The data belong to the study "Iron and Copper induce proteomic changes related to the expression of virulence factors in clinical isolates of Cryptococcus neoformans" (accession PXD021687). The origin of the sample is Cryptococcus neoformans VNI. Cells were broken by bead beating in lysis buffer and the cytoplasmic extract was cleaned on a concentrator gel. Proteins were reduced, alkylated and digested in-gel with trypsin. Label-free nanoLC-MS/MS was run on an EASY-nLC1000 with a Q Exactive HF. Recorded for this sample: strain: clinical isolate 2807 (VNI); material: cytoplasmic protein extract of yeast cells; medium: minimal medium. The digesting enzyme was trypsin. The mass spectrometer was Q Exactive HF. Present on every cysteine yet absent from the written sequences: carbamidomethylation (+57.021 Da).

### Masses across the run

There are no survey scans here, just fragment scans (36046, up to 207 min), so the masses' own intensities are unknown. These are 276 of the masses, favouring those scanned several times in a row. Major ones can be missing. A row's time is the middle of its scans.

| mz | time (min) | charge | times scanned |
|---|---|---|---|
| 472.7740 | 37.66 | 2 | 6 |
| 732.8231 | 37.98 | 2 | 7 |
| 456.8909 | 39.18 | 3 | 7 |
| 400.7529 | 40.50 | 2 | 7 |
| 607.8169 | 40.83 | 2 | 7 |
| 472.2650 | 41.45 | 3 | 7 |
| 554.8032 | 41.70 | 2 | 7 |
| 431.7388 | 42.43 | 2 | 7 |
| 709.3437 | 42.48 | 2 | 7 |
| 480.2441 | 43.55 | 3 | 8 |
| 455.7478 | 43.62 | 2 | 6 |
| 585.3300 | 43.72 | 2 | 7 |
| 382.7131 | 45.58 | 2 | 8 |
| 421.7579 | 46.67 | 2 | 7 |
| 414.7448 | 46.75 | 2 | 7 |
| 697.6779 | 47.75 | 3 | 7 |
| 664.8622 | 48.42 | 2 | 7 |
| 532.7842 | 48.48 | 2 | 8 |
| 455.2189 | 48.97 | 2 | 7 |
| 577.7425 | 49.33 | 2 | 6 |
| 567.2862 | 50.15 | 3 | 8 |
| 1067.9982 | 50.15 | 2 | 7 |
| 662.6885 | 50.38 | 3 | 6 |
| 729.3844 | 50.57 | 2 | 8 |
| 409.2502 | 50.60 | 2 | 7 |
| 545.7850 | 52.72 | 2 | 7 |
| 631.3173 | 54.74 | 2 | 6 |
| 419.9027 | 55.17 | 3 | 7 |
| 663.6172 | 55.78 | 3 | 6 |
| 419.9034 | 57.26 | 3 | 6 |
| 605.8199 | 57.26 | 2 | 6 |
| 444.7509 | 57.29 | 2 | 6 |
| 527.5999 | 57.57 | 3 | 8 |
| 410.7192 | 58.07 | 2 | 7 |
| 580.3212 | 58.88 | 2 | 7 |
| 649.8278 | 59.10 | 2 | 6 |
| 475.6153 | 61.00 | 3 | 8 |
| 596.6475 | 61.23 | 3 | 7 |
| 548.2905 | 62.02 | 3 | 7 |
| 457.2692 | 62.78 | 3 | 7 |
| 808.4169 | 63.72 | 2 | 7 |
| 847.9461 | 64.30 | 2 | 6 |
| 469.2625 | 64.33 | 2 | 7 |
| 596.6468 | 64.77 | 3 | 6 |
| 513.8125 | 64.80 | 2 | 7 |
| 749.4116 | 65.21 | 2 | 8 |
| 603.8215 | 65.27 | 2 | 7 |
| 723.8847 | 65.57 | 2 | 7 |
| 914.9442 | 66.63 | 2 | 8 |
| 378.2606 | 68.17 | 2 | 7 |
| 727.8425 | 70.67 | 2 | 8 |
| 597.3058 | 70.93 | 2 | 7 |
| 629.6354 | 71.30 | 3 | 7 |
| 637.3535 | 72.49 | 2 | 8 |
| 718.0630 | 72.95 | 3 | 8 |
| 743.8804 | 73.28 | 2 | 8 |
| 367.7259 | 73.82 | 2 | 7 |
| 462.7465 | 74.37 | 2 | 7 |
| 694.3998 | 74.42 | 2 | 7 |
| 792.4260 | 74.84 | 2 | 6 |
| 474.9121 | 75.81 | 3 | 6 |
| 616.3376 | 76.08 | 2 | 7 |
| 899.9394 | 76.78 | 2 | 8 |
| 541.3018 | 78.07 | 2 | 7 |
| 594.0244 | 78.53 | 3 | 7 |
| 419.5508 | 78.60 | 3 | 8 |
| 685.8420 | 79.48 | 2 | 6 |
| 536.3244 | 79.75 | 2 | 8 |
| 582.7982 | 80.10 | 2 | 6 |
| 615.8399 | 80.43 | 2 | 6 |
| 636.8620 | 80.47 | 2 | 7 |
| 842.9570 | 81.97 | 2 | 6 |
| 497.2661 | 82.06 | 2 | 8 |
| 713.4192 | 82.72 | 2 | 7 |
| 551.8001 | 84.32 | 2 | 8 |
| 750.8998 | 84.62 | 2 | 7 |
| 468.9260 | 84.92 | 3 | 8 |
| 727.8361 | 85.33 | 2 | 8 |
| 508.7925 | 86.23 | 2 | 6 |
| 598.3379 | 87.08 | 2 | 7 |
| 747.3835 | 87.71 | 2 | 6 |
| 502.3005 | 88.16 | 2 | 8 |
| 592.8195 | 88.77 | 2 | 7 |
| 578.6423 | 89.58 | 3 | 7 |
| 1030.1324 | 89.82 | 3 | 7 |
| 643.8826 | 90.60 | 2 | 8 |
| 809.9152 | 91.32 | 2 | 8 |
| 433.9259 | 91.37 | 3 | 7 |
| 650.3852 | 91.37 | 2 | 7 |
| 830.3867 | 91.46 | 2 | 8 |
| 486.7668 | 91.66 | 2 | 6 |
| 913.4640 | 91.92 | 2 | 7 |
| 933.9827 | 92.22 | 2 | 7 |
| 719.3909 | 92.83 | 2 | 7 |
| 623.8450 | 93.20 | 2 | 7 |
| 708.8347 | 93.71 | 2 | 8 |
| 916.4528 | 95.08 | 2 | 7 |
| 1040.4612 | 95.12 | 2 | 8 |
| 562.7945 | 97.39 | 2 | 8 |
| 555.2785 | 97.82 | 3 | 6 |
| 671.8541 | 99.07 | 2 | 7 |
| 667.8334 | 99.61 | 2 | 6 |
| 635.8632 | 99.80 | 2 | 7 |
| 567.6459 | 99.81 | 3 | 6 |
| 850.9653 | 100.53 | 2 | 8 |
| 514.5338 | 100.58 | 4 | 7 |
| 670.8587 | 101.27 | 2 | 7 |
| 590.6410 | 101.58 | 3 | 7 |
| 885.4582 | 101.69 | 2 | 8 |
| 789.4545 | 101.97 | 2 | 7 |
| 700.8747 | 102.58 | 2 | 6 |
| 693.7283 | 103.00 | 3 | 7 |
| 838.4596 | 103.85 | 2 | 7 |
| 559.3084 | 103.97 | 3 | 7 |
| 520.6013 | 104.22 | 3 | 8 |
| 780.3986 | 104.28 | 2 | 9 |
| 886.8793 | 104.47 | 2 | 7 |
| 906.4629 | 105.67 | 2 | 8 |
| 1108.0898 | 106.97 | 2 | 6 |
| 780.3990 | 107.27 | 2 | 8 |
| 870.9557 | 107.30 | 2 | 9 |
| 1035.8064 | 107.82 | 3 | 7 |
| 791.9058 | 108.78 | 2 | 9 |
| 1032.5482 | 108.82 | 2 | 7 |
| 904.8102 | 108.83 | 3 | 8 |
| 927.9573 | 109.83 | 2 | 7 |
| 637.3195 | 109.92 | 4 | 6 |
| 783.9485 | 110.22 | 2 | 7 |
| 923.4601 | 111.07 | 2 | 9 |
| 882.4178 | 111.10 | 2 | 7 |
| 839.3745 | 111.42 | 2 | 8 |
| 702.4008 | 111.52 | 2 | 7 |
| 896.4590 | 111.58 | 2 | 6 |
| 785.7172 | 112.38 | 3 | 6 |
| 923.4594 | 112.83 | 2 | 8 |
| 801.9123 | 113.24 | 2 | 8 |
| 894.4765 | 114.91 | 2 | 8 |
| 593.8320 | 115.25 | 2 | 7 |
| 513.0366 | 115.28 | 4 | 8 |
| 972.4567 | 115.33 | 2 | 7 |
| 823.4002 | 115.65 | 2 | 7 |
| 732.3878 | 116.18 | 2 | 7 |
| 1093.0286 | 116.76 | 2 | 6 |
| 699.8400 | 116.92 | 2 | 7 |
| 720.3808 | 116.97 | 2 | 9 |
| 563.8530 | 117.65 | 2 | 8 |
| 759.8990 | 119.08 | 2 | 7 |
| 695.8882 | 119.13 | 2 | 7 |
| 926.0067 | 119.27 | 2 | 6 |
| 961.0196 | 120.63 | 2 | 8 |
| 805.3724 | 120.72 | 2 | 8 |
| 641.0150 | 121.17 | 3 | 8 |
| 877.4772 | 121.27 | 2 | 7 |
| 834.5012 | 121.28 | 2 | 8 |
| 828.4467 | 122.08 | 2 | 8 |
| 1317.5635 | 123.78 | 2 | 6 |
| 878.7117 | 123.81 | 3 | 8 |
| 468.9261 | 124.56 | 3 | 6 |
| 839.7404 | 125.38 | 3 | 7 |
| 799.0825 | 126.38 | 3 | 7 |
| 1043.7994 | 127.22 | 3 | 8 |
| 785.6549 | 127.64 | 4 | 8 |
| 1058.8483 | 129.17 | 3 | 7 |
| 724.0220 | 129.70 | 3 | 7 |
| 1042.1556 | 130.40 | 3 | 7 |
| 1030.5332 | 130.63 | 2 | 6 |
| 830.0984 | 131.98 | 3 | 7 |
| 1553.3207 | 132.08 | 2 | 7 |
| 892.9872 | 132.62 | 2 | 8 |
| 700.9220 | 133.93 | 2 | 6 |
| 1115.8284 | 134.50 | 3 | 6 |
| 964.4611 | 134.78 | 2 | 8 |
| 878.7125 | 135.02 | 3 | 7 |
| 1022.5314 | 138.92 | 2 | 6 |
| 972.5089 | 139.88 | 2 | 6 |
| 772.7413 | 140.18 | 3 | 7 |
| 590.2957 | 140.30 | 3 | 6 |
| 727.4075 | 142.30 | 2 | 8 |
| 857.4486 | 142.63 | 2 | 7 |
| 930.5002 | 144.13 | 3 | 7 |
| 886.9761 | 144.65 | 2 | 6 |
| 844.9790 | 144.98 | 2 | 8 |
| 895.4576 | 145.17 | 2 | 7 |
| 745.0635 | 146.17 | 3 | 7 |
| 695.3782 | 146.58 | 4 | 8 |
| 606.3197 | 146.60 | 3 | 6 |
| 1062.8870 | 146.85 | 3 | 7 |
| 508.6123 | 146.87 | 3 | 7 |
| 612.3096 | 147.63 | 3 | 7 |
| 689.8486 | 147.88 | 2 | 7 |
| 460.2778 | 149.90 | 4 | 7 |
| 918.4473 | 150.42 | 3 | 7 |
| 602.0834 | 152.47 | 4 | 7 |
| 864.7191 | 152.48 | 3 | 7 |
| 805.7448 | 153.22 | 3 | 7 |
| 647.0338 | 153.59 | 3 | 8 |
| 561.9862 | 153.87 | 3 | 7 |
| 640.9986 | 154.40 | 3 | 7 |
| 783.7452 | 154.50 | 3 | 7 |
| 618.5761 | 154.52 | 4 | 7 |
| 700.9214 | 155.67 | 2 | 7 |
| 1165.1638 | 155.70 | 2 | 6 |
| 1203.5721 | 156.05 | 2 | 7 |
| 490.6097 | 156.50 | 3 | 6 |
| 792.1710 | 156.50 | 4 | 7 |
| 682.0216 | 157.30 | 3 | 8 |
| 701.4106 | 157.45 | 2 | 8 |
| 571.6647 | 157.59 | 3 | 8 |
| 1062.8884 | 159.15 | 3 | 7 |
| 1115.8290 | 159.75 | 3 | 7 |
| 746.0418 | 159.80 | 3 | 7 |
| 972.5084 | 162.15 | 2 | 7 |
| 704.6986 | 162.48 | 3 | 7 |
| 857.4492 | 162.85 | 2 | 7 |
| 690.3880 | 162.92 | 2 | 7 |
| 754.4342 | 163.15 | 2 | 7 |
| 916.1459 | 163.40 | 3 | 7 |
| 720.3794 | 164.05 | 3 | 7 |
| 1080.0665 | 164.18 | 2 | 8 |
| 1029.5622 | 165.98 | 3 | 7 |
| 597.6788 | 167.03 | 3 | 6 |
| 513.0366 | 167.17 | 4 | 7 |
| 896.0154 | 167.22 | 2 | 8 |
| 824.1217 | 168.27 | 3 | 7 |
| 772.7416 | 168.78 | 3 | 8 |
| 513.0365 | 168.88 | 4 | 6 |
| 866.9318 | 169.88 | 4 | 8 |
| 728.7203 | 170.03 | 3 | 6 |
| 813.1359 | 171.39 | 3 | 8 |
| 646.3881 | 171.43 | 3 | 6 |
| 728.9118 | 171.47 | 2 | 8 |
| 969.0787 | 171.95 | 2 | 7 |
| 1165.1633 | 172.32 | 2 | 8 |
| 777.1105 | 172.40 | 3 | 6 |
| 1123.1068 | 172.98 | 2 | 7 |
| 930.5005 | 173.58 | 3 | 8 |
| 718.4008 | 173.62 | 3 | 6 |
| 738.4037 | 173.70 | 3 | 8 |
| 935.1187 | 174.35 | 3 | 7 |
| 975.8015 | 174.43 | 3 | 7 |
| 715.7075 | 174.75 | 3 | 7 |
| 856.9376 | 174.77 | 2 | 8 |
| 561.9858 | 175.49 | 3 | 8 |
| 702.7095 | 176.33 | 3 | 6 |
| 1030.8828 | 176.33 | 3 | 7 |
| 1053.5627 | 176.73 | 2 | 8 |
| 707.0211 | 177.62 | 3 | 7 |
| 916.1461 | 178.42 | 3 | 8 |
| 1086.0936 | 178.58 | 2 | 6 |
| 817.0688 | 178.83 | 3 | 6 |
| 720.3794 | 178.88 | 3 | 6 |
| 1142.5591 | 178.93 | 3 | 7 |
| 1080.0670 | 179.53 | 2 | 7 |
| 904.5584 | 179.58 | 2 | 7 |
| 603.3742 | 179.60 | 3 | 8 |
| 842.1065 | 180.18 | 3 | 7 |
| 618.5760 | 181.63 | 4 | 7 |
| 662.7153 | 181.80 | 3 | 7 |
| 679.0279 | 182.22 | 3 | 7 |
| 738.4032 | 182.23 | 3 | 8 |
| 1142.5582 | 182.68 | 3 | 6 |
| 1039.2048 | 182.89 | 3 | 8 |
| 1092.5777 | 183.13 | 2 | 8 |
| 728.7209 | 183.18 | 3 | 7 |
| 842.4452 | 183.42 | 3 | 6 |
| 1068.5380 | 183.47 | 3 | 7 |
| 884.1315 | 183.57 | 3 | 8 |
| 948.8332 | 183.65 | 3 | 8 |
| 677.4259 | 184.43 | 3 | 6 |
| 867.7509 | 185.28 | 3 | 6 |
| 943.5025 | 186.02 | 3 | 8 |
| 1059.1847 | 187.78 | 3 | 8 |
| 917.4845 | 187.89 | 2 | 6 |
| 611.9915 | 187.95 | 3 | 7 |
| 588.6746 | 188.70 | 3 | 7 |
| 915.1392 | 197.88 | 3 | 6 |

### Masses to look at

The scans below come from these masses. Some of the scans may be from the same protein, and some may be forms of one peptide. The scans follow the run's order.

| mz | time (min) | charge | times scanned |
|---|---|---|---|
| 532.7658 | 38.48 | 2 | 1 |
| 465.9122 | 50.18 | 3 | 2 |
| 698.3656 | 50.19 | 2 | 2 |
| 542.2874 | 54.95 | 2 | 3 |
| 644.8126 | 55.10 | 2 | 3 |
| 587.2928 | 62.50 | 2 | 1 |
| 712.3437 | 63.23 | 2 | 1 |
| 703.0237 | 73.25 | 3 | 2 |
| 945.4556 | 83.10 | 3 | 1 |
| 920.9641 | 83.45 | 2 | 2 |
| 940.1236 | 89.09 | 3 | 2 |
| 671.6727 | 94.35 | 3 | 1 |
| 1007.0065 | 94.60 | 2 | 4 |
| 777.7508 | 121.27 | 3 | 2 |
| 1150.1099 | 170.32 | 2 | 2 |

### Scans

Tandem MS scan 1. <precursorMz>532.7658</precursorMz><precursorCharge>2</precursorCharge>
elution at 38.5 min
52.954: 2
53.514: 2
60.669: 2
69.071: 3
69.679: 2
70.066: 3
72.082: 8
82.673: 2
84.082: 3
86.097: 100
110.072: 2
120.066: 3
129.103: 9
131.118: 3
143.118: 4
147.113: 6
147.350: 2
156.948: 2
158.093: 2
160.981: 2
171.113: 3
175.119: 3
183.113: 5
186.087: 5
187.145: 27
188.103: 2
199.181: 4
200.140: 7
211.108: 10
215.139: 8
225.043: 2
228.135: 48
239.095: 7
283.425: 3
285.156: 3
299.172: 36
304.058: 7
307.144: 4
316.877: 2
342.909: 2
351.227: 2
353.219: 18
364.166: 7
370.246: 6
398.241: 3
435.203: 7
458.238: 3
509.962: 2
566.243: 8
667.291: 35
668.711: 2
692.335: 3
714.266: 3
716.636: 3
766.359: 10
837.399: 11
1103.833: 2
Assignments:
y1+ 147.113
y2+ 307.144
y3+ 364.166
y4+ 435.203
y5+ 566.243
y6+ 667.291
y7+ 766.359
y8+ 837.399
b2+ 228.135
b3+ 299.172
b4+ 398.241
y1-H2O+ 129.103
b2-NH3+ 211.108
a2+ 200.140
a4+ 370.246
int. AV-CO 143.118
int. NA-CO 158.093
int. AV 171.113
int. NA 186.087
int. NAV 285.156
immonium V 72.082
immonium K-NH3 84.082
immonium L/I 86.097
Top hit: INAVTMAGCK (prob. 0.99)
Protein: Adenylyl cyclase-associated protein (CNAG_05218, J9VJT0)

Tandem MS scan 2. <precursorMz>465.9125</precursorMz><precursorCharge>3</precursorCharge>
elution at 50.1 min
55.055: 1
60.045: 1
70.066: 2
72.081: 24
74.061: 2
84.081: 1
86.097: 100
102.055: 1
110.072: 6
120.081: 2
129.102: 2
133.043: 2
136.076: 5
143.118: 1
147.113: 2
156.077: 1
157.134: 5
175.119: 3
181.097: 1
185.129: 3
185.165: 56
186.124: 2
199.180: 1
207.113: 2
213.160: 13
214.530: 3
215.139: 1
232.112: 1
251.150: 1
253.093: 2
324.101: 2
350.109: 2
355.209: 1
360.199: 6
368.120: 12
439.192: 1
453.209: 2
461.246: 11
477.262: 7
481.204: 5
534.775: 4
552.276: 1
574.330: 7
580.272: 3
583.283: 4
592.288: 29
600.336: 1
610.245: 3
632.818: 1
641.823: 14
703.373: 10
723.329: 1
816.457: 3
Assignments:
y1+ 175.119
y3+ 360.199
y4+ 461.246
y5+ 574.330
y6+ 703.373
y7+ 816.457
y8++ 477.262
y9++ 534.775
y10++ 592.288
y11++ 641.823
b2+ 213.160
b5+ 580.272
y10-H2O++ 583.283
y11-H2O++ 632.818
a2+ 185.165
a5+ 552.276
int. IT 215.139
int. HI 251.150
int. DH 253.093
int. DDH 368.120
int. DDHI 481.204
immonium V 72.081
immonium T 74.061
immonium L/I 86.097
immonium E 102.055
immonium H 110.072
Top hit: LVDDHIEITGQR (prob. 0.99)
Protein: Isomerase YbhE (CNAG_02655, J9VKT1)

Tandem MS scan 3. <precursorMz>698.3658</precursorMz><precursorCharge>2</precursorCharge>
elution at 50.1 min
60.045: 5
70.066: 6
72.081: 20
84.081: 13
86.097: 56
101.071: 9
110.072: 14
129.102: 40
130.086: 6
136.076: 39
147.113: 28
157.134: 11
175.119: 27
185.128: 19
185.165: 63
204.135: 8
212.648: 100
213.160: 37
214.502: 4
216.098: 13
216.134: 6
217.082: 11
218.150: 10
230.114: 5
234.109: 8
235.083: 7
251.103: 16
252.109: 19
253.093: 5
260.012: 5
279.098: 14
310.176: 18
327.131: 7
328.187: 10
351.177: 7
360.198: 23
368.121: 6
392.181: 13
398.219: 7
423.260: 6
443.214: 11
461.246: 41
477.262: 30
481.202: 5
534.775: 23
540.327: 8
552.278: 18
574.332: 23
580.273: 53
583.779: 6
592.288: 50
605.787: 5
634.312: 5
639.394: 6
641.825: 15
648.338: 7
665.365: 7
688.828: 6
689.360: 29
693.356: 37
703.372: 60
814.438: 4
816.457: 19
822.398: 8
The same neutral mass as scan 2, at another charge and at about the same time. Shared peaks include that scan's y4+, y5+, y6+, y7+, y8++, y9++, y10++ and y11++.
Assignments:
y1+ 175.119
y3+ 360.198
y4+ 461.246
y5+ 574.332
y6+ 703.372
y7+ 816.457
y8++ 477.262
y9++ 534.775
y10++ 592.288
y11++ 641.825
b2+ 213.160
b3+ 328.187
b4+ 443.214
b5+ 580.273
b6+ 693.356
b7+ 822.398
y10-NH3++ 583.779
b3-H2O+ 310.176
a2+ 185.165
a5+ 552.278
a6+ 665.365
p-H2O++ 689.360
int. DH 253.093
int. DDH 368.121
int. DDHI 481.202
immonium V 72.081
immonium L/I 86.097
immonium Q 101.071
immonium H 110.072
Top hit: LVDDHIEITGQR (prob. 0.99)
Protein: Isomerase YbhE (CNAG_02655, J9VKT1)

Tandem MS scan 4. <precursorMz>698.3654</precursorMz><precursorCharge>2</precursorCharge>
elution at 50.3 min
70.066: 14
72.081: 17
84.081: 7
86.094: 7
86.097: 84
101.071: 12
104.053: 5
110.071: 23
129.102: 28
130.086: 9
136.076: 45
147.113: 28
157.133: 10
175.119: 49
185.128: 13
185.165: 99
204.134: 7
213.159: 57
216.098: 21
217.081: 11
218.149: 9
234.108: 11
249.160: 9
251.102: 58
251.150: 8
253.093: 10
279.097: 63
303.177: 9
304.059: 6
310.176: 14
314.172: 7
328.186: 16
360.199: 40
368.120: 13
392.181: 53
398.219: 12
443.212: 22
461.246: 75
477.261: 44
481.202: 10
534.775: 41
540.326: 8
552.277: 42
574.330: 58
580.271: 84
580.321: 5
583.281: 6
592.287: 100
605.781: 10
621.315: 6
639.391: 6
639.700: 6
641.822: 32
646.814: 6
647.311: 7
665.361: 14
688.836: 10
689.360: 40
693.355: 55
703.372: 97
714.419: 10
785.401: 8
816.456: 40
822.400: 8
The same neutral mass as scan 2, in a different charge state and at about the same time. The peaks in common include scan 2's y4+, y5+, y6+, y7+, y8++, y9++, y10++ and y11++.
Assignments:
y1+ 175.119
y2+ 303.177
y3+ 360.199
y4+ 461.246
y5+ 574.330
y6+ 703.372
y7+ 816.456
y8++ 477.261
y9++ 534.775
y10++ 592.287
y11++ 641.822
b2+ 213.159
b3+ 328.186
b4+ 443.212
b5+ 580.271
b6+ 693.355
b7+ 822.400
y10-H2O++ 583.281
b3-H2O+ 310.176
a2+ 185.165
a5+ 552.277
a6+ 665.361
p-H2O++ 689.360
int. HI 251.150
int. DH 253.093
int. DDH 368.120
int. DDHI 481.202
immonium V 72.081
immonium L/I 86.097
immonium Q 101.071
immonium H 110.071
Top hit: LVDDHIEITGQR (prob. 0.99)
Protein: Isomerase YbhE (CNAG_02655, J9VKT1)

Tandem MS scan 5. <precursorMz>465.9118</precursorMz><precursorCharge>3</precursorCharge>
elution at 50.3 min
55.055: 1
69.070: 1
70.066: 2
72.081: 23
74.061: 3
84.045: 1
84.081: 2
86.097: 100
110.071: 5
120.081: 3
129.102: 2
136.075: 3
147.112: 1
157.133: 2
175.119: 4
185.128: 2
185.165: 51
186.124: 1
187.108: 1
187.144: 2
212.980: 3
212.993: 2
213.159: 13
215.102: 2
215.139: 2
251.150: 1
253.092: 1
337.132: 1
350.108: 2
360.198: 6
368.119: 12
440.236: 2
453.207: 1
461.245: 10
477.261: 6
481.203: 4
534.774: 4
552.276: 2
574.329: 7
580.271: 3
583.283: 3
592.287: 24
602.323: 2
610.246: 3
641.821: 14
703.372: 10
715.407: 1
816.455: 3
The same precursor as scan 2 and at about the same time. The peaks in common include scan 2's y4+, y5+, y6+, y7+, y8++, y9++, y10++ and y11++.
Assignments:
y1+ 175.119
y3+ 360.198
y4+ 461.245
y5+ 574.329
y6+ 703.372
y7+ 816.455
y8++ 477.261
y9++ 534.774
y10++ 592.287
y11++ 641.821
b2+ 213.159
b5+ 580.271
y10-H2O++ 583.283
a2+ 185.165
a5+ 552.276
int. VD-CO 187.108
int. IT-CO 187.144
int. VD 215.102
int. IT 215.139
int. HI 251.150
int. DH 253.092
int. DDH 368.119
int. DDHI 481.203
immonium V 72.081
immonium T 74.061
immonium E-H2O 84.045
immonium L/I 86.097
immonium H 110.071
Top hit: LVDDHIEITGQR (prob. 0.99)
Protein: Isomerase YbhE (CNAG_02655, J9VKT1)

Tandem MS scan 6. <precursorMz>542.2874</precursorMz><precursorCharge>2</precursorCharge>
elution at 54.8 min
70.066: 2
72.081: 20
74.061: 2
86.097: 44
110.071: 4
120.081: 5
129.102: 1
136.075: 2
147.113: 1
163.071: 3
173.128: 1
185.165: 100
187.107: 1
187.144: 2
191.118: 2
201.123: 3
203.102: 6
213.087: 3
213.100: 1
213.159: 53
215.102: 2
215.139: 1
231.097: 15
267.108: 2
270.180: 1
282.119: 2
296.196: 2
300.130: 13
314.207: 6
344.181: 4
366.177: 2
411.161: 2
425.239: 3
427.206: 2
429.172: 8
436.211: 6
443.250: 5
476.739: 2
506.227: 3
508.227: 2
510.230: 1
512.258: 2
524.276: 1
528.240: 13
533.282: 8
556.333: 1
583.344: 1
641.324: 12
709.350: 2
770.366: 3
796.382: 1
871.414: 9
Assignments:
y2+ 163.071
y3+ 300.130
y4+ 429.172
y5+ 528.240
y6+ 641.324
y7+ 770.366
y8+ 871.414
y8++ 436.211
b2+ 213.159
b3+ 314.207
b4+ 443.250
b5+ 556.333
y3-H2O+ 282.119
y4-H2O+ 411.161
y5-H2O+ 510.230
y8-H2O++ 427.206
y9-H2O++ 476.739
b3-H2O+ 296.196
b4-H2O+ 425.239
a2+ 185.165
p-H2O++ 533.282
int. VT-CO 173.128
int. VT 201.123
int. TE-CO 203.102
int. TE-H2O 213.087
int. TE 231.097
int. EH 267.108
int. TEI 344.181
int. VEH 366.177
immonium V 72.081
immonium T 74.061
immonium L/I 86.097
immonium H 110.071
Top hit: LVTEIVEHSG (prob. 0.99)
Protein: Adenylyl cyclase-associated protein (CNAG_05218, J9VJT0)

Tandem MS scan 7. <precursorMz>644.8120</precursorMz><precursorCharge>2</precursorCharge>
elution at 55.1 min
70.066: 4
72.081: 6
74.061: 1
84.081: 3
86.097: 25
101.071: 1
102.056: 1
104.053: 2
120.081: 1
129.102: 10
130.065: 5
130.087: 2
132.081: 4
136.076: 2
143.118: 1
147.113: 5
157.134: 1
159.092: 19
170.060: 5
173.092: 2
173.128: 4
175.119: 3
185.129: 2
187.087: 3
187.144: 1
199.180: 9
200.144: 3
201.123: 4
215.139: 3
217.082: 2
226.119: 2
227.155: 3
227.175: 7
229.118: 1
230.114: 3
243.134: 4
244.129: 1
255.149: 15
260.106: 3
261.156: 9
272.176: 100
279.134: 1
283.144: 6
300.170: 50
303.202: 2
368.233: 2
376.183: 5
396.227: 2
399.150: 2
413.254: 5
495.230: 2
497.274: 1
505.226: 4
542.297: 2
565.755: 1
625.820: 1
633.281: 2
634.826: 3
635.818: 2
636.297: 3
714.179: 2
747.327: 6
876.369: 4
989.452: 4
Assignments:
y1+ 147.113
y2+ 261.156
y3+ 376.183
y4+ 505.226
y5+ 633.281
y6+ 747.327
y7+ 876.369
y8+ 989.452
y8++ 495.230
b2+ 300.170
b3+ 413.254
b4+ 542.297
y1-H2O+ 129.102
y1-NH3+ 130.087
y2-NH3+ 244.129
a2+ 272.176
p-NH3++ 636.297
int. II-CO 199.180
int. IE-CO 215.139
int. II 227.175
int. IE 243.134
immonium K-NH3 84.081
immonium L/I 86.097
immonium Q 101.071
immonium E 102.056
immonium W 159.092
Top hit: WIIENQEDNK (prob. 0.99)
Protein: Adenylyl cyclase-associated protein (CNAG_05218, J9VJT0)

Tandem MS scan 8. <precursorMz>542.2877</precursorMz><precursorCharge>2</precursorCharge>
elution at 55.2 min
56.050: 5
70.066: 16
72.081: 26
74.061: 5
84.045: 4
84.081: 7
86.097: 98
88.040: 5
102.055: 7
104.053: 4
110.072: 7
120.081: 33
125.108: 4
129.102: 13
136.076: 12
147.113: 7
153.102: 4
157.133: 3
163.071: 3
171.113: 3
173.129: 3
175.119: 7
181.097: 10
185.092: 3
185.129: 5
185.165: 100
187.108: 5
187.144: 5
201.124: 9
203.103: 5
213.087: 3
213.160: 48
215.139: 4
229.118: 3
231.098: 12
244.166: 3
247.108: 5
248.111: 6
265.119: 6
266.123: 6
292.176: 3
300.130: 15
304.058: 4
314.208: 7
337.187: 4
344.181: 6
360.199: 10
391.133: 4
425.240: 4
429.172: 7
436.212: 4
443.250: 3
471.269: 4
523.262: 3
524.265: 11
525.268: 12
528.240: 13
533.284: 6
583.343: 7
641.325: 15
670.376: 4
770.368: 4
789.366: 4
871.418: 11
The same precursor as scan 6 and at about the same time. Shared peaks include scan 6's y2+, y3+, y4+, y5+, y6+, y7+, y8+ and y8++.
Assignments:
y2+ 163.071
y3+ 300.130
y4+ 429.172
y5+ 528.240
y6+ 641.325
y7+ 770.368
y8+ 871.418
y8++ 436.212
b2+ 213.160
b3+ 314.208
b4+ 443.250
b4-H2O+ 425.240
a2+ 185.165
p-H2O++ 533.284
int. VT-CO 173.129
int. VT 201.124
int. TE-CO 203.103
int. TE-H2O 213.087
int. VE 229.118
int. TE 231.098
int. TEI 344.181
immonium V 72.081
immonium T 74.061
immonium E-H2O 84.045
immonium L/I 86.097
immonium E 102.055
immonium H 110.072
Top hit: LVTEIVEHSG (prob. 0.99)
Protein: Adenylyl cyclase-associated protein (CNAG_05218, J9VJT0)

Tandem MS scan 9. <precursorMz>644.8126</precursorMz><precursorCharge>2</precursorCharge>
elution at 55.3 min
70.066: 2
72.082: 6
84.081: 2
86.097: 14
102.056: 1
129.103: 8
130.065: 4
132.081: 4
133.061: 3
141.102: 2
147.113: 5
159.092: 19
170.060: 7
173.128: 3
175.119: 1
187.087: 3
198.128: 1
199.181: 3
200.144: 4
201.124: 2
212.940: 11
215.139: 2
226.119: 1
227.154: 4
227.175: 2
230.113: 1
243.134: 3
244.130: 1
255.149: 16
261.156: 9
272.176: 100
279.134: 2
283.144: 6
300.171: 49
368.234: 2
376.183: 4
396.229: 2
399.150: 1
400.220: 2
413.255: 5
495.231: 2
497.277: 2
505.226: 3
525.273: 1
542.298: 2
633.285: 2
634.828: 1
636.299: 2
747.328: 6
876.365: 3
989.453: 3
The same precursor as scan 7 and at about the same time. The peaks in common include scan 7's y2+, y3+, y4+, y5+, y6+, y7+, y8+ and y8++.
Assignments:
y1+ 147.113
y2+ 261.156
y3+ 376.183
y4+ 505.226
y5+ 633.285
y6+ 747.328
y7+ 876.365
y8+ 989.453
y8++ 495.231
b2+ 300.171
b3+ 413.255
b4+ 542.298
y1-H2O+ 129.103
y2-NH3+ 244.130
a2+ 272.176
p-NH3++ 636.299
int. II-CO 199.181
int. IE-CO 215.139
int. II 227.175
int. IE 243.134
immonium K-NH3 84.081
immonium L/I 86.097
immonium E 102.056
immonium W 159.092
Top hit: WIIENQEDNK (prob. 0.99)
Protein: Adenylyl cyclase-associated protein (CNAG_05218, J9VJT0)

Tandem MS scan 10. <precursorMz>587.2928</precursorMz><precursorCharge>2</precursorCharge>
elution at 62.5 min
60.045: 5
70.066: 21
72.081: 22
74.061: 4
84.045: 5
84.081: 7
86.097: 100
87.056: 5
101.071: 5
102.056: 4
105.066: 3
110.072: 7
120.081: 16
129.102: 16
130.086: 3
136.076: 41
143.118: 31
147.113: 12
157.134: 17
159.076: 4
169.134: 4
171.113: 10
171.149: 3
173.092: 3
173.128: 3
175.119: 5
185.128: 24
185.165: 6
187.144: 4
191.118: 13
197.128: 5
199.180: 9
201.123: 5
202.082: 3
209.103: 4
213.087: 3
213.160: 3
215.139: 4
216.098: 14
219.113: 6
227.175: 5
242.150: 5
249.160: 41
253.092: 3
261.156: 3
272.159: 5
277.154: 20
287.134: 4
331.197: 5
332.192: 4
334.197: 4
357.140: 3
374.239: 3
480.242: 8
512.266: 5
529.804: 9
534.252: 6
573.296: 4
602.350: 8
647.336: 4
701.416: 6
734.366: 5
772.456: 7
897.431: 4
Assignments:
y1+ 147.113
y2+ 261.156
y3+ 332.192
y5+ 534.252
y6+ 647.336
y7+ 734.366
y8+ 897.431
b2+ 277.154
y1-H2O+ 129.102
y1-NH3+ 130.086
a2+ 249.160
immonium S 60.045
immonium K-NH3 84.081
immonium L/I 86.097
immonium N 87.056
immonium Y 136.076
Top hit: YLYSLSDANK (prob. 0.99)
Protein: Isomerase YbhE (CNAG_02655, J9VKT1)
Further peaks fit a co-eluting peptide: LASQAVDLNLK/2 at m/z 586.34, with b2+ 185.128, b3+ 272.159, y3+ 374.239, y5+ 602.350, y6+ 701.416, y7+ 772.456

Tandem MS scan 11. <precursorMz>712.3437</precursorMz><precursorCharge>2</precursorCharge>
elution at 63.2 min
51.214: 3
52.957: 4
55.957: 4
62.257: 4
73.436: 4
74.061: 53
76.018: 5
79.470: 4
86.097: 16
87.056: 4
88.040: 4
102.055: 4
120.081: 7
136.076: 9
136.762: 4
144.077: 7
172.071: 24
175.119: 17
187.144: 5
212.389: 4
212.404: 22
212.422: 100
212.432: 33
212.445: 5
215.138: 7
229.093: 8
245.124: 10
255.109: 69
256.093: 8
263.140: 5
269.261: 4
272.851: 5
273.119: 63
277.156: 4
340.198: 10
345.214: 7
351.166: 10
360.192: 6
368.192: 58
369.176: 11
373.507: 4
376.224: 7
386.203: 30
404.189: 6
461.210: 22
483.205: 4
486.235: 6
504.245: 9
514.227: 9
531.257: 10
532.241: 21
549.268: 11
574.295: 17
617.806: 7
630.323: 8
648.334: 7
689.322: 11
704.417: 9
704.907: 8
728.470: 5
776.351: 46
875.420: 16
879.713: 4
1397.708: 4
Assignments:
y1+ 175.119
y3+ 404.189
y4+ 461.210
y5+ 574.295
y6+ 689.322
y7+ 776.351
y8+ 875.420
b2+ 172.071
b3+ 273.119
b4+ 386.203
b5+ 549.268
b6+ 648.334
y11-H2O++ 617.806
b3-H2O+ 255.109
b3-NH3+ 256.093
b4-H2O+ 368.192
b4-NH3+ 369.176
b5-H2O+ 531.257
b5-NH3+ 532.241
b6-H2O+ 630.323
a1+ 87.056
a2+ 144.077
a3+ 245.124
int. TL-CO 187.144
int. TL 215.138
int. YV 263.140
int. LY 277.156
int. LYV 376.224
immonium T 74.061
immonium L/I 86.097
immonium D 88.040
immonium Y 136.076
Top hit: NGTLYVSDLGNDR (prob. 0.99)
Protein: Isomerase YbhE (CNAG_02655, J9VKT1)

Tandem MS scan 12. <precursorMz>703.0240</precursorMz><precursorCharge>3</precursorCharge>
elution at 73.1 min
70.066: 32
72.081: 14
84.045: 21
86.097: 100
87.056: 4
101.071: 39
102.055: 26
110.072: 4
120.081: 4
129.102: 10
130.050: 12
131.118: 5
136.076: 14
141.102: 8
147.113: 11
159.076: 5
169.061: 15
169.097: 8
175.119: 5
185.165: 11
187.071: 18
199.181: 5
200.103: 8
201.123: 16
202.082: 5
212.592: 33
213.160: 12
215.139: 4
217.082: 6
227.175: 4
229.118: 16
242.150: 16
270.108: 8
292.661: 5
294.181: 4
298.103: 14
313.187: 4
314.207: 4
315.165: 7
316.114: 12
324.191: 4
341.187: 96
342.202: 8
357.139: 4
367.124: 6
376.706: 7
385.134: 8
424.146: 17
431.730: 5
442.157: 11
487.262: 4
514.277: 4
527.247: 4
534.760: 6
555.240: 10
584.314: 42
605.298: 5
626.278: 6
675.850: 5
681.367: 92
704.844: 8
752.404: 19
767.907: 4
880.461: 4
Assignments:
y1+ 175.119
y5+ 487.262
y6+ 584.314
y6++ 292.661
y7+ 681.367
y7++ 341.187
y8+ 752.404
y8++ 376.706
y9+ 880.461
y13++ 675.850
y15++ 767.907
b2+ 187.071
b3+ 316.114
y9-H2O++ 431.730
b2-H2O+ 169.061
b3-H2O+ 298.103
b4-H2O+ 385.134
b5-H2O+ 442.157
b6-H2O+ 555.240
b7-H2O+ 626.278
b12-H2O++ 605.298
b14-H2O++ 704.844
a1+ 102.055
a2+ 159.076
int. AP-CO 141.102
int. AP 169.097
int. QA 200.103
int. ES 217.082
int. LQ 242.150
int. LQA 313.187
immonium P 70.066
immonium E-H2O 84.045
immonium L/I 86.097
immonium Q 101.071
immonium H 110.072
immonium Y 136.076
Top hit: EGESGLAIHGYLQAPPGTGPR (prob. 0.99)
Protein: Isomerase YbhE (CNAG_02655, J9VKT1)

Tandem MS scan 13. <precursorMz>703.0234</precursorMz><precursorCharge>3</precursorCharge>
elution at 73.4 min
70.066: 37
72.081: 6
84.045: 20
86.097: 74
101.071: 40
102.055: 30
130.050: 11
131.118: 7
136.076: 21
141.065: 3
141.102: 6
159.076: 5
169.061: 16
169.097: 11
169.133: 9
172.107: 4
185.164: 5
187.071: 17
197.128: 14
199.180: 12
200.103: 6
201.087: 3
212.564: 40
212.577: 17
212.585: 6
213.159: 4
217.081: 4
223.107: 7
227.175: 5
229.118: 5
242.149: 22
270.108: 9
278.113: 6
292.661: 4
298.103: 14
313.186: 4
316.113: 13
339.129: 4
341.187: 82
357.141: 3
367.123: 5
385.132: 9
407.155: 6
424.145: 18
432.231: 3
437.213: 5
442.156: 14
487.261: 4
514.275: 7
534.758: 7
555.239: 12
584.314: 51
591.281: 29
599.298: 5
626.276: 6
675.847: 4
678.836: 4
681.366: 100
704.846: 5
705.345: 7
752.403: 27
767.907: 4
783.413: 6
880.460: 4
The same precursor as scan 12 and at about the same time. The peaks in common include scan 12's y6+, y6++, y7+, y7++, y8+, y9+, y13++ and y15++.
Assignments:
y5+ 487.261
y6+ 584.314
y6++ 292.661
y7+ 681.366
y7++ 341.187
y8+ 752.403
y9+ 880.460
y13++ 675.847
y15++ 767.907
b2+ 187.071
b3+ 316.113
b2-H2O+ 169.061
b3-H2O+ 298.103
b4-H2O+ 385.132
b5-H2O+ 442.156
b6-H2O+ 555.239
b7-H2O+ 626.276
b14-H2O++ 704.846
a1+ 102.055
a2+ 159.076
int. AP-CO 141.102
int. AP 169.097
int. QA-CO 172.107
int. QA 200.103
int. ES 217.081
int. LQ 242.149
int. LQA 313.186
immonium P 70.066
immonium E-H2O 84.045
immonium L/I 86.097
immonium Q 101.071
immonium Y 136.076
b14-H2O++ iso1 705.345
Top hit: EGESGLAIHGYLQAPPGTGPR (prob. 0.90)
Protein: Isomerase YbhE (CNAG_02655, J9VKT1)

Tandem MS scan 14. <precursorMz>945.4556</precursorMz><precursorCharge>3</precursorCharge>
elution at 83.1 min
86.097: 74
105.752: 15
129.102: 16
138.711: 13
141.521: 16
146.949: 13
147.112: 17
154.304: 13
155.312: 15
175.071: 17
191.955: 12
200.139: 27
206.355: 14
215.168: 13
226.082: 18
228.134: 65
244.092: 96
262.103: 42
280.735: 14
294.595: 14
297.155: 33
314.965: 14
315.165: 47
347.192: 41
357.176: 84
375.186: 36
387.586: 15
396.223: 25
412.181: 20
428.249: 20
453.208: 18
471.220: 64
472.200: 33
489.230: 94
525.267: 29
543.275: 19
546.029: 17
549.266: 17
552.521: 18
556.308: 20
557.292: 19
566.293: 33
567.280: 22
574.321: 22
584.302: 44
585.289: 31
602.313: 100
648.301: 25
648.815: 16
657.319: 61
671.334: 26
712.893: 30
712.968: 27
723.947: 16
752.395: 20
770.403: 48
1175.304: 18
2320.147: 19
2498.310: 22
Assignments:
y1+ 147.112
y5+ 648.301
b2+ 175.071
b3+ 262.103
b4+ 375.186
b5+ 489.230
b6+ 602.313
y1-H2O+ 129.102
b3-H2O+ 244.092
b4-H2O+ 357.176
b5-H2O+ 471.220
b5-NH3+ 472.200
b6-H2O+ 584.302
b6-NH3+ 585.289
b7-H2O+ 671.334
b8-H2O+ 770.403
a4+ 347.192
a6+ 574.321
int. IN-CO 200.139
int. IN 228.134
int. SIN-H2O 297.155
int. SIN 315.165
int. SINI 428.249
immonium L/I 86.097
Top hit: SSSINISVPTGEDGDFVERPVPEQM[Oxidation]K (prob. 0.90)
Protein: Adenylyl cyclase-associated protein (CNAG_05218, J9VJT0)

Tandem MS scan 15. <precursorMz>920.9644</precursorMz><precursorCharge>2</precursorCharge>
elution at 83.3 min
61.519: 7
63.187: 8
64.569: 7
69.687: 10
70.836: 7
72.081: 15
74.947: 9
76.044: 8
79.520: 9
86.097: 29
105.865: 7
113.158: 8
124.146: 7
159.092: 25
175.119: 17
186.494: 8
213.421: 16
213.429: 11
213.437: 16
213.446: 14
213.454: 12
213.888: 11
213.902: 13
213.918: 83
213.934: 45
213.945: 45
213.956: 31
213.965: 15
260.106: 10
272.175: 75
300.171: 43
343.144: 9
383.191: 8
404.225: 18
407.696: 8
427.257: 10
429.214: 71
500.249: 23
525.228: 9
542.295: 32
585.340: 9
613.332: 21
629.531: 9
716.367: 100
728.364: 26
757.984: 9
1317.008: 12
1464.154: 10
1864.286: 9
Assignments:
y1+ 175.119
y4+ 404.225
y7+ 716.367
b2+ 300.171
b3+ 429.214
b4+ 542.295
b5+ 613.332
b6+ 728.364
y10-NH3++ 500.249
a2+ 272.175
a5+ 585.340
int. IELA 427.257
immonium V 72.081
immonium L/I 86.097
immonium W 159.092
Top hit: WIELADPNSVPSQGTAR (prob. 0.99)
Protein: Isomerase YbhE (CNAG_02655, J9VKT1)

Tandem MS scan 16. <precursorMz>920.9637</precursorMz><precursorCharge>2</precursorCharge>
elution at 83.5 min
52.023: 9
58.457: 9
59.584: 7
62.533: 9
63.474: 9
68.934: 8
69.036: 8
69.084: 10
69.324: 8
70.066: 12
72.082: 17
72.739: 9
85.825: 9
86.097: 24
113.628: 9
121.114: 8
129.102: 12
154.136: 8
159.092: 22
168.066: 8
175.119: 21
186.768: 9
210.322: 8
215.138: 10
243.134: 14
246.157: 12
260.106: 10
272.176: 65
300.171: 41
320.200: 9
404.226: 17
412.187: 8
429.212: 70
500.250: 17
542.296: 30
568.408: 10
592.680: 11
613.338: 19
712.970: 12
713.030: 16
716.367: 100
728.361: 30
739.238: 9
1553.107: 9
Same precursor as scan 15 and at about the same time. Recurring here: that scan's b2+, b3+, b4+, b5+, b6+, y1+, y4+ and y7+.
Assignments:
y1+ 175.119
y2+ 246.157
y4+ 404.226
y7+ 716.367
b2+ 300.171
b3+ 429.212
b4+ 542.296
b5+ 613.338
b6+ 728.361
y10-NH3++ 500.250
a2+ 272.176
int. IE-CO 215.138
int. IE 243.134
immonium P 70.066
immonium V 72.082
immonium L/I 86.097
immonium W 159.092
Top hit: WIELADPNSVPSQGTAR (prob. 0.99)
Protein: Isomerase YbhE (CNAG_02655, J9VKT1)

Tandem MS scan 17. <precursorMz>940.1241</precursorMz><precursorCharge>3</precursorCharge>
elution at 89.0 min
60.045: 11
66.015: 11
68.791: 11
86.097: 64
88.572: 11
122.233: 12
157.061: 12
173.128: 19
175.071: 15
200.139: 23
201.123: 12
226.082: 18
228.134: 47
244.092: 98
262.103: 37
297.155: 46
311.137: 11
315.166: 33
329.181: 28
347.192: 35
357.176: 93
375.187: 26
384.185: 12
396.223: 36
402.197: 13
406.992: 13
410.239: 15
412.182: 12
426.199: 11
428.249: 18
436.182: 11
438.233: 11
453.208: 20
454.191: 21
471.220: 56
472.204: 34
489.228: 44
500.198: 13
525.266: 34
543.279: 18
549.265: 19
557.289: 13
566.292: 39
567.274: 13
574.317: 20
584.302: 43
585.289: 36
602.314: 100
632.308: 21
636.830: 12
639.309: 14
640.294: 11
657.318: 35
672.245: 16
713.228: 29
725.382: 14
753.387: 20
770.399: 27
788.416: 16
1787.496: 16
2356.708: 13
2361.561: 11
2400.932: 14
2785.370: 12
Relative to scan 14, this peptide measures about 15.99 Da lighter. The peaks in common include scan 14's b2+, b3+, b4+, b5+ and b6+. Moved by the same mass: that scan's y5+ to 632.308.
Assignments:
y5+ 632.308
y9++ 557.289
b2+ 175.071
b3+ 262.103
b4+ 375.187
b5+ 489.228
b6+ 602.314
b8+ 788.416
b2-H2O+ 157.061
b3-H2O+ 244.092
b4-H2O+ 357.176
b5-H2O+ 471.220
b5-NH3+ 472.204
b6-H2O+ 584.302
b6-NH3+ 585.289
b8-H2O+ 770.399
a1+ 60.045
a4+ 347.192
a6+ 574.317
int. SI-CO 173.128
int. IN-CO 200.139
int. SI 201.123
int. IN 228.134
int. SIN-H2O 297.155
int. SIN 315.166
int. SSIN 402.197
int. SINI 428.249
int. PTGED 500.198
immonium L/I 86.097
Top hit: SSSINISVPTGEDGDFVERPVPEQMK (prob. 0.90)
Protein: Adenylyl cyclase-associated protein (CNAG_05218, J9VJT0)

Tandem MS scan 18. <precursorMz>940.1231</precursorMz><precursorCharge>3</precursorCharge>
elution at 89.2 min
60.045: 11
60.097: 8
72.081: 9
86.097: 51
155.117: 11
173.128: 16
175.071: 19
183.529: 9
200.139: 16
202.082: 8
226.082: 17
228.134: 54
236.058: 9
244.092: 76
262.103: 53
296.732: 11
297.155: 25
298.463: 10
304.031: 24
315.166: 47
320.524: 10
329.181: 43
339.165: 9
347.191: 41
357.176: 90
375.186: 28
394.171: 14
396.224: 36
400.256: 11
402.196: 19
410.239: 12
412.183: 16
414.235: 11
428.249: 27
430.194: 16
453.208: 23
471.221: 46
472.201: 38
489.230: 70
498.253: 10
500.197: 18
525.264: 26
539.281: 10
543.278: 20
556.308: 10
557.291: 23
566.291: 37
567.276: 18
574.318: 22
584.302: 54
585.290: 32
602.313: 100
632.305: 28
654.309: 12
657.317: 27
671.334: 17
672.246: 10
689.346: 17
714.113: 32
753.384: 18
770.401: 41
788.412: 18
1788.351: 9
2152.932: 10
Same precursor as scan 17 and at about the same time. Recurring here: that scan's b2+, b3+, b4+, b5+, b6+, b8+, y5+ and y9++.
Assignments:
y5+ 632.305
y9++ 557.291
b2+ 175.071
b3+ 262.103
b4+ 375.186
b5+ 489.230
b6+ 602.313
b7+ 689.346
b8+ 788.412
b3-H2O+ 244.092
b4-H2O+ 357.176
b5-H2O+ 471.221
b5-NH3+ 472.201
b6-H2O+ 584.302
b6-NH3+ 585.290
b7-H2O+ 671.334
b8-H2O+ 770.401
a1+ 60.045
a4+ 347.191
a6+ 574.318
int. IN-CO 200.139
int. IN 228.134
int. SIN-H2O 297.155
int. SIN 315.166
int. SSIN 402.196
int. NISV 414.235
int. SINI 428.249
int. PTGED 500.197
immonium V 72.081
immonium L/I 86.097
Top hit: SSSINISVPTGEDGDFVERPVPEQMK (prob. 0.90)
Protein: Adenylyl cyclase-associated protein (CNAG_05218, J9VJT0)

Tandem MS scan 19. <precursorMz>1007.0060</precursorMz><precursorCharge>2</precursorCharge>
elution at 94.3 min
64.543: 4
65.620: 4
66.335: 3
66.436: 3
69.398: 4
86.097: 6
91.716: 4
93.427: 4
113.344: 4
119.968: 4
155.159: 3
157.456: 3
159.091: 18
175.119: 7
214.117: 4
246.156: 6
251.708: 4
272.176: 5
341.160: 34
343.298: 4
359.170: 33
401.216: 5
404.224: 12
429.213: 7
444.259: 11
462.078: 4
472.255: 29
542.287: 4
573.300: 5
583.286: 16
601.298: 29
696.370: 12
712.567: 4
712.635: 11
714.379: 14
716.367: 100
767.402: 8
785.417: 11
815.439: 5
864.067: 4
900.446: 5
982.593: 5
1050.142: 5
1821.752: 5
Compared with scan 15, this peptide measures about 172.08 Da heavier. Shared peaks include scan 15's y1+, y4+ and y7+. Moved by the same mass: scan 15's b2+ to 472.255 (b4+ here), b3+ to 601.298 (b5+ here), b4+ to 714.379 (b6+ here), b5+ to 785.417 (b7+ here), b6+ to 900.446 (b8+ here).
Assignments:
y1+ 175.119
y2+ 246.156
y4+ 404.224
y7+ 716.367
y8+ 815.439
b3+ 359.170
b4+ 472.255
b5+ 601.298
b6+ 714.379
b7+ 785.417
b8+ 900.446
b3-H2O+ 341.160
b5-H2O+ 583.286
b6-H2O+ 696.370
b7-H2O+ 767.402
a4+ 444.259
a5+ 573.300
int. TWI 401.216
int. WIE 429.213
immonium L/I 86.097
immonium W 159.091
Top hit: ATWIELADPNSVPSQGTAR (prob. 0.99)
Protein: Isomerase YbhE (CNAG_02655, J9VKT1)

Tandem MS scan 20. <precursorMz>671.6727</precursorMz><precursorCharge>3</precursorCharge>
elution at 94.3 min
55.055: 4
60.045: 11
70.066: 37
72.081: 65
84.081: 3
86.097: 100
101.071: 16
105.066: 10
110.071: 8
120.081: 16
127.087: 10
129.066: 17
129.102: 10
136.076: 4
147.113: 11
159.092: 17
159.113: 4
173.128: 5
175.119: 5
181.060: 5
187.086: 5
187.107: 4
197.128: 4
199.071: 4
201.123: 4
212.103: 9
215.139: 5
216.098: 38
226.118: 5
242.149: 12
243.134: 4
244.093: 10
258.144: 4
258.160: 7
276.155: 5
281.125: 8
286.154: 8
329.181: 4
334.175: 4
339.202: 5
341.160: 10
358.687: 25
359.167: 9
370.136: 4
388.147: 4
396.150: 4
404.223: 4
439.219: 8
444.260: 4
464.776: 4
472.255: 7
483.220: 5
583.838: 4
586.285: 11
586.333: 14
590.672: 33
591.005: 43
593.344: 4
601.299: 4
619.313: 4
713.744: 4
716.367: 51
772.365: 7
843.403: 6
The same neutral mass as scan 19, in a different charge state and at about the same time. Recurring here: that scan's b3+, b4+, b5+, y1+, y4+ and y7+.
Assignments:
y1+ 175.119
y4+ 404.223
y6+ 619.313
y7+ 716.367
y7++ 358.687
b3+ 359.167
b4+ 472.255
b5+ 601.299
b3-H2O+ 341.160
a4+ 444.260
int. SV-CO 159.113
int. SV 187.107
int. VP 197.128
int. PN 212.103
int. IE-CO 215.139
int. SQ 216.098
int. IE 243.134
immonium S 60.045
immonium P 70.066
immonium V 72.081
immonium L/I 86.097
immonium Q 101.071
immonium W 159.092
Top hit: ATWIELADPNSVPSQGTAR (prob. 0.90)
Protein: Isomerase YbhE (CNAG_02655, J9VKT1)

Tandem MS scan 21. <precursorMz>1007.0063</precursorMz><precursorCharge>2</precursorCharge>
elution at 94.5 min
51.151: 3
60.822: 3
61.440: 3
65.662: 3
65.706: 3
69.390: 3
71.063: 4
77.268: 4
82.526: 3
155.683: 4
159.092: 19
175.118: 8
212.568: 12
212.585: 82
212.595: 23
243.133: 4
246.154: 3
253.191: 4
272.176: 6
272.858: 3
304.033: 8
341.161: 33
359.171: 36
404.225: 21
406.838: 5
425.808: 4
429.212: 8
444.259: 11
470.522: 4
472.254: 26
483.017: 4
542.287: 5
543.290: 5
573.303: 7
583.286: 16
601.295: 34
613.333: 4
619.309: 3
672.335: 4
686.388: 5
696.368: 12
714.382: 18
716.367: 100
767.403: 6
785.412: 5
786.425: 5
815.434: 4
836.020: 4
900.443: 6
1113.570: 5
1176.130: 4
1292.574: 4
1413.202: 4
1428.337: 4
The same precursor as scan 19 and at about the same time. Recurring here: that scan's b6+, b7+, b8+, y1+, y2+, y4+, y7+ and y8+.
Assignments:
y1+ 175.118
y2+ 246.154
y4+ 404.225
y6+ 619.309
y7+ 716.367
y8+ 815.434
y11+ 1113.570
b3+ 359.171
b4+ 472.254
b5+ 601.295
b6+ 714.382
b7+ 785.412
b8+ 900.443
b3-H2O+ 341.161
b5-H2O+ 583.286
b6-H2O+ 696.368
b7-H2O+ 767.403
a4+ 444.259
a5+ 573.303
a6+ 686.388
int. IE 243.133
int. WIE 429.212
immonium W 159.092
Top hit: ATWIELADPNSVPSQGTAR (prob. 0.99)
Protein: Isomerase YbhE (CNAG_02655, J9VKT1)

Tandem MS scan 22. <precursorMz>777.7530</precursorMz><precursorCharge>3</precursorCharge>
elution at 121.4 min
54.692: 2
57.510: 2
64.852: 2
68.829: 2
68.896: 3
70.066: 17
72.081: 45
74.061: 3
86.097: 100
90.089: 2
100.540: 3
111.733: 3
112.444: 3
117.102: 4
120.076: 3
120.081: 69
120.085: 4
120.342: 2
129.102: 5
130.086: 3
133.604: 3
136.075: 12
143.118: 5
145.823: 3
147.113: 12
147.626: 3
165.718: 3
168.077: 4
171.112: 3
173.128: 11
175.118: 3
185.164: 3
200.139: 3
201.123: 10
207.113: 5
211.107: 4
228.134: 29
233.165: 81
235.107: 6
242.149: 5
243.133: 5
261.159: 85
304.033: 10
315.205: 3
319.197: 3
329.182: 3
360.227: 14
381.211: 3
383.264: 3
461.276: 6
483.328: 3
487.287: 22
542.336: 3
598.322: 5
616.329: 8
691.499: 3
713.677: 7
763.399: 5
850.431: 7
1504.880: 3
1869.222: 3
Assignments:
y1+ 147.113
y1++ 74.061
y3+ 319.197
y5+ 487.287
y6+ 616.329
y7+ 763.399
y8+ 850.431
b2+ 261.159
b3+ 360.227
b4+ 461.276
y1-H2O+ 129.102
y1-NH3+ 130.086
y2-H2O+ 200.139
y2-NH3+ 201.123
y6-H2O+ 598.322
a2+ 233.165
int. FS-CO 207.113
int. FS 235.107
immonium P 70.066
immonium V 72.081
immonium L/I 86.097
immonium F 120.081
immonium Y 136.075
Top hit: FLVTGYRPSLSIFSFEPATAK (prob. 0.90)
Protein: Isomerase YbhE (CNAG_02655, J9VKT1)

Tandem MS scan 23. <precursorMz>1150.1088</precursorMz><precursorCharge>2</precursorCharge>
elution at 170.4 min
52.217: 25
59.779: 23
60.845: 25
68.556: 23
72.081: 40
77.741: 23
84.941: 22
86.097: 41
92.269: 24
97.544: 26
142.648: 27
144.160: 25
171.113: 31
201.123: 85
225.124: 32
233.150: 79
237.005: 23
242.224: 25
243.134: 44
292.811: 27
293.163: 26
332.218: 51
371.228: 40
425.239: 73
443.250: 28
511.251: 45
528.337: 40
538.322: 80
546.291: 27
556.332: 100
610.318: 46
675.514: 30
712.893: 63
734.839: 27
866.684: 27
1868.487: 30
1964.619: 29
Assignments:
y2+ 233.150
y3+ 332.218
b2+ 243.134
b4+ 443.250
b5+ 556.332
b2-H2O+ 225.124
b4-H2O+ 425.239
b5-H2O+ 538.322
a5+ 528.337
int. AVVT 371.228
int. PGDAVA 511.251
immonium V 72.081
immonium L/I 86.097
Top hit: LELSLPAEFATGEPGDAVAVVTL (prob. 0.60) or something else (prob. 0.40)
Protein: Isomerase YbhE (CNAG_02655, J9VKT1), if the peptide is right

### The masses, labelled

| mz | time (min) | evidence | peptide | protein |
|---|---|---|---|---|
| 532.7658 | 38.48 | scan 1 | INAVTMAGCK | Adenylyl cyclase-associated protein (J9VJT0) |
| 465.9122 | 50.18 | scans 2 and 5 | LVDDHIEITGQR | Isomerase YbhE (J9VKT1) |
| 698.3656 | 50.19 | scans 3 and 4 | LVDDHIEITGQR | Isomerase YbhE (J9VKT1) |
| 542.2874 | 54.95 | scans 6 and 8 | LVTEIVEHSG | Adenylyl cyclase-associated protein (J9VJT0) |
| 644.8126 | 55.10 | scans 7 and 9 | WIIENQEDNK | Adenylyl cyclase-associated protein (J9VJT0) |
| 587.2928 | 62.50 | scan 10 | YLYSLSDANK | Isomerase YbhE (J9VKT1) |
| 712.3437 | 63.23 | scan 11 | NGTLYVSDLGNDR | Isomerase YbhE (J9VKT1) |
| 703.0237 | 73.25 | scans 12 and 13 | EGESGLAIHGYLQAPPGTGPR | Isomerase YbhE (J9VKT1) |
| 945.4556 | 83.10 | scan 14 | SSSINISVPTGEDGDFVERPVPEQM[Oxidation]K | Adenylyl cyclase-associated protein (J9VJT0) |
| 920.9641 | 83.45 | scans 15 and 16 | WIELADPNSVPSQGTAR | Isomerase YbhE (J9VKT1) |
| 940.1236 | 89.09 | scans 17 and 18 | SSSINISVPTGEDGDFVERPVPEQMK | Adenylyl cyclase-associated protein (J9VJT0) |
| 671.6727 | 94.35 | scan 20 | ATWIELADPNSVPSQGTAR | Isomerase YbhE (J9VKT1) |
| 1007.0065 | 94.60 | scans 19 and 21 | ATWIELADPNSVPSQGTAR | Isomerase YbhE (J9VKT1) |
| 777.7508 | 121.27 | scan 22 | FLVTGYRPSLSIFSFEPATAK | Isomerase YbhE (J9VKT1) |
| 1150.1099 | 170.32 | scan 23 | LELSLPAEFATGEPGDAVAVVTL (uncertain) | Isomerase YbhE (J9VKT1), if the peptide is right |

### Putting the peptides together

- Scans 1, 6, 7, 8, 9, 14, 17 and 18: 4 peptides of Adenylyl cyclase-associated protein (CNAG_05218, J9VJT0). These scans cover residues 359-368, 397-406, 465-490 and 498-507 of its 507 residues.
- Scans 2, 3, 4, 5, 10, 11, 12, 13, 15, 16, 19, 20, 21 and 22: 7 peptides of Isomerase YbhE (CNAG_02655, J9VKT1). These scans cover residues 6-26, 40-68, 76-87, 165-177 and 184-204 of its 375 residues. Scan 23 may belong here too.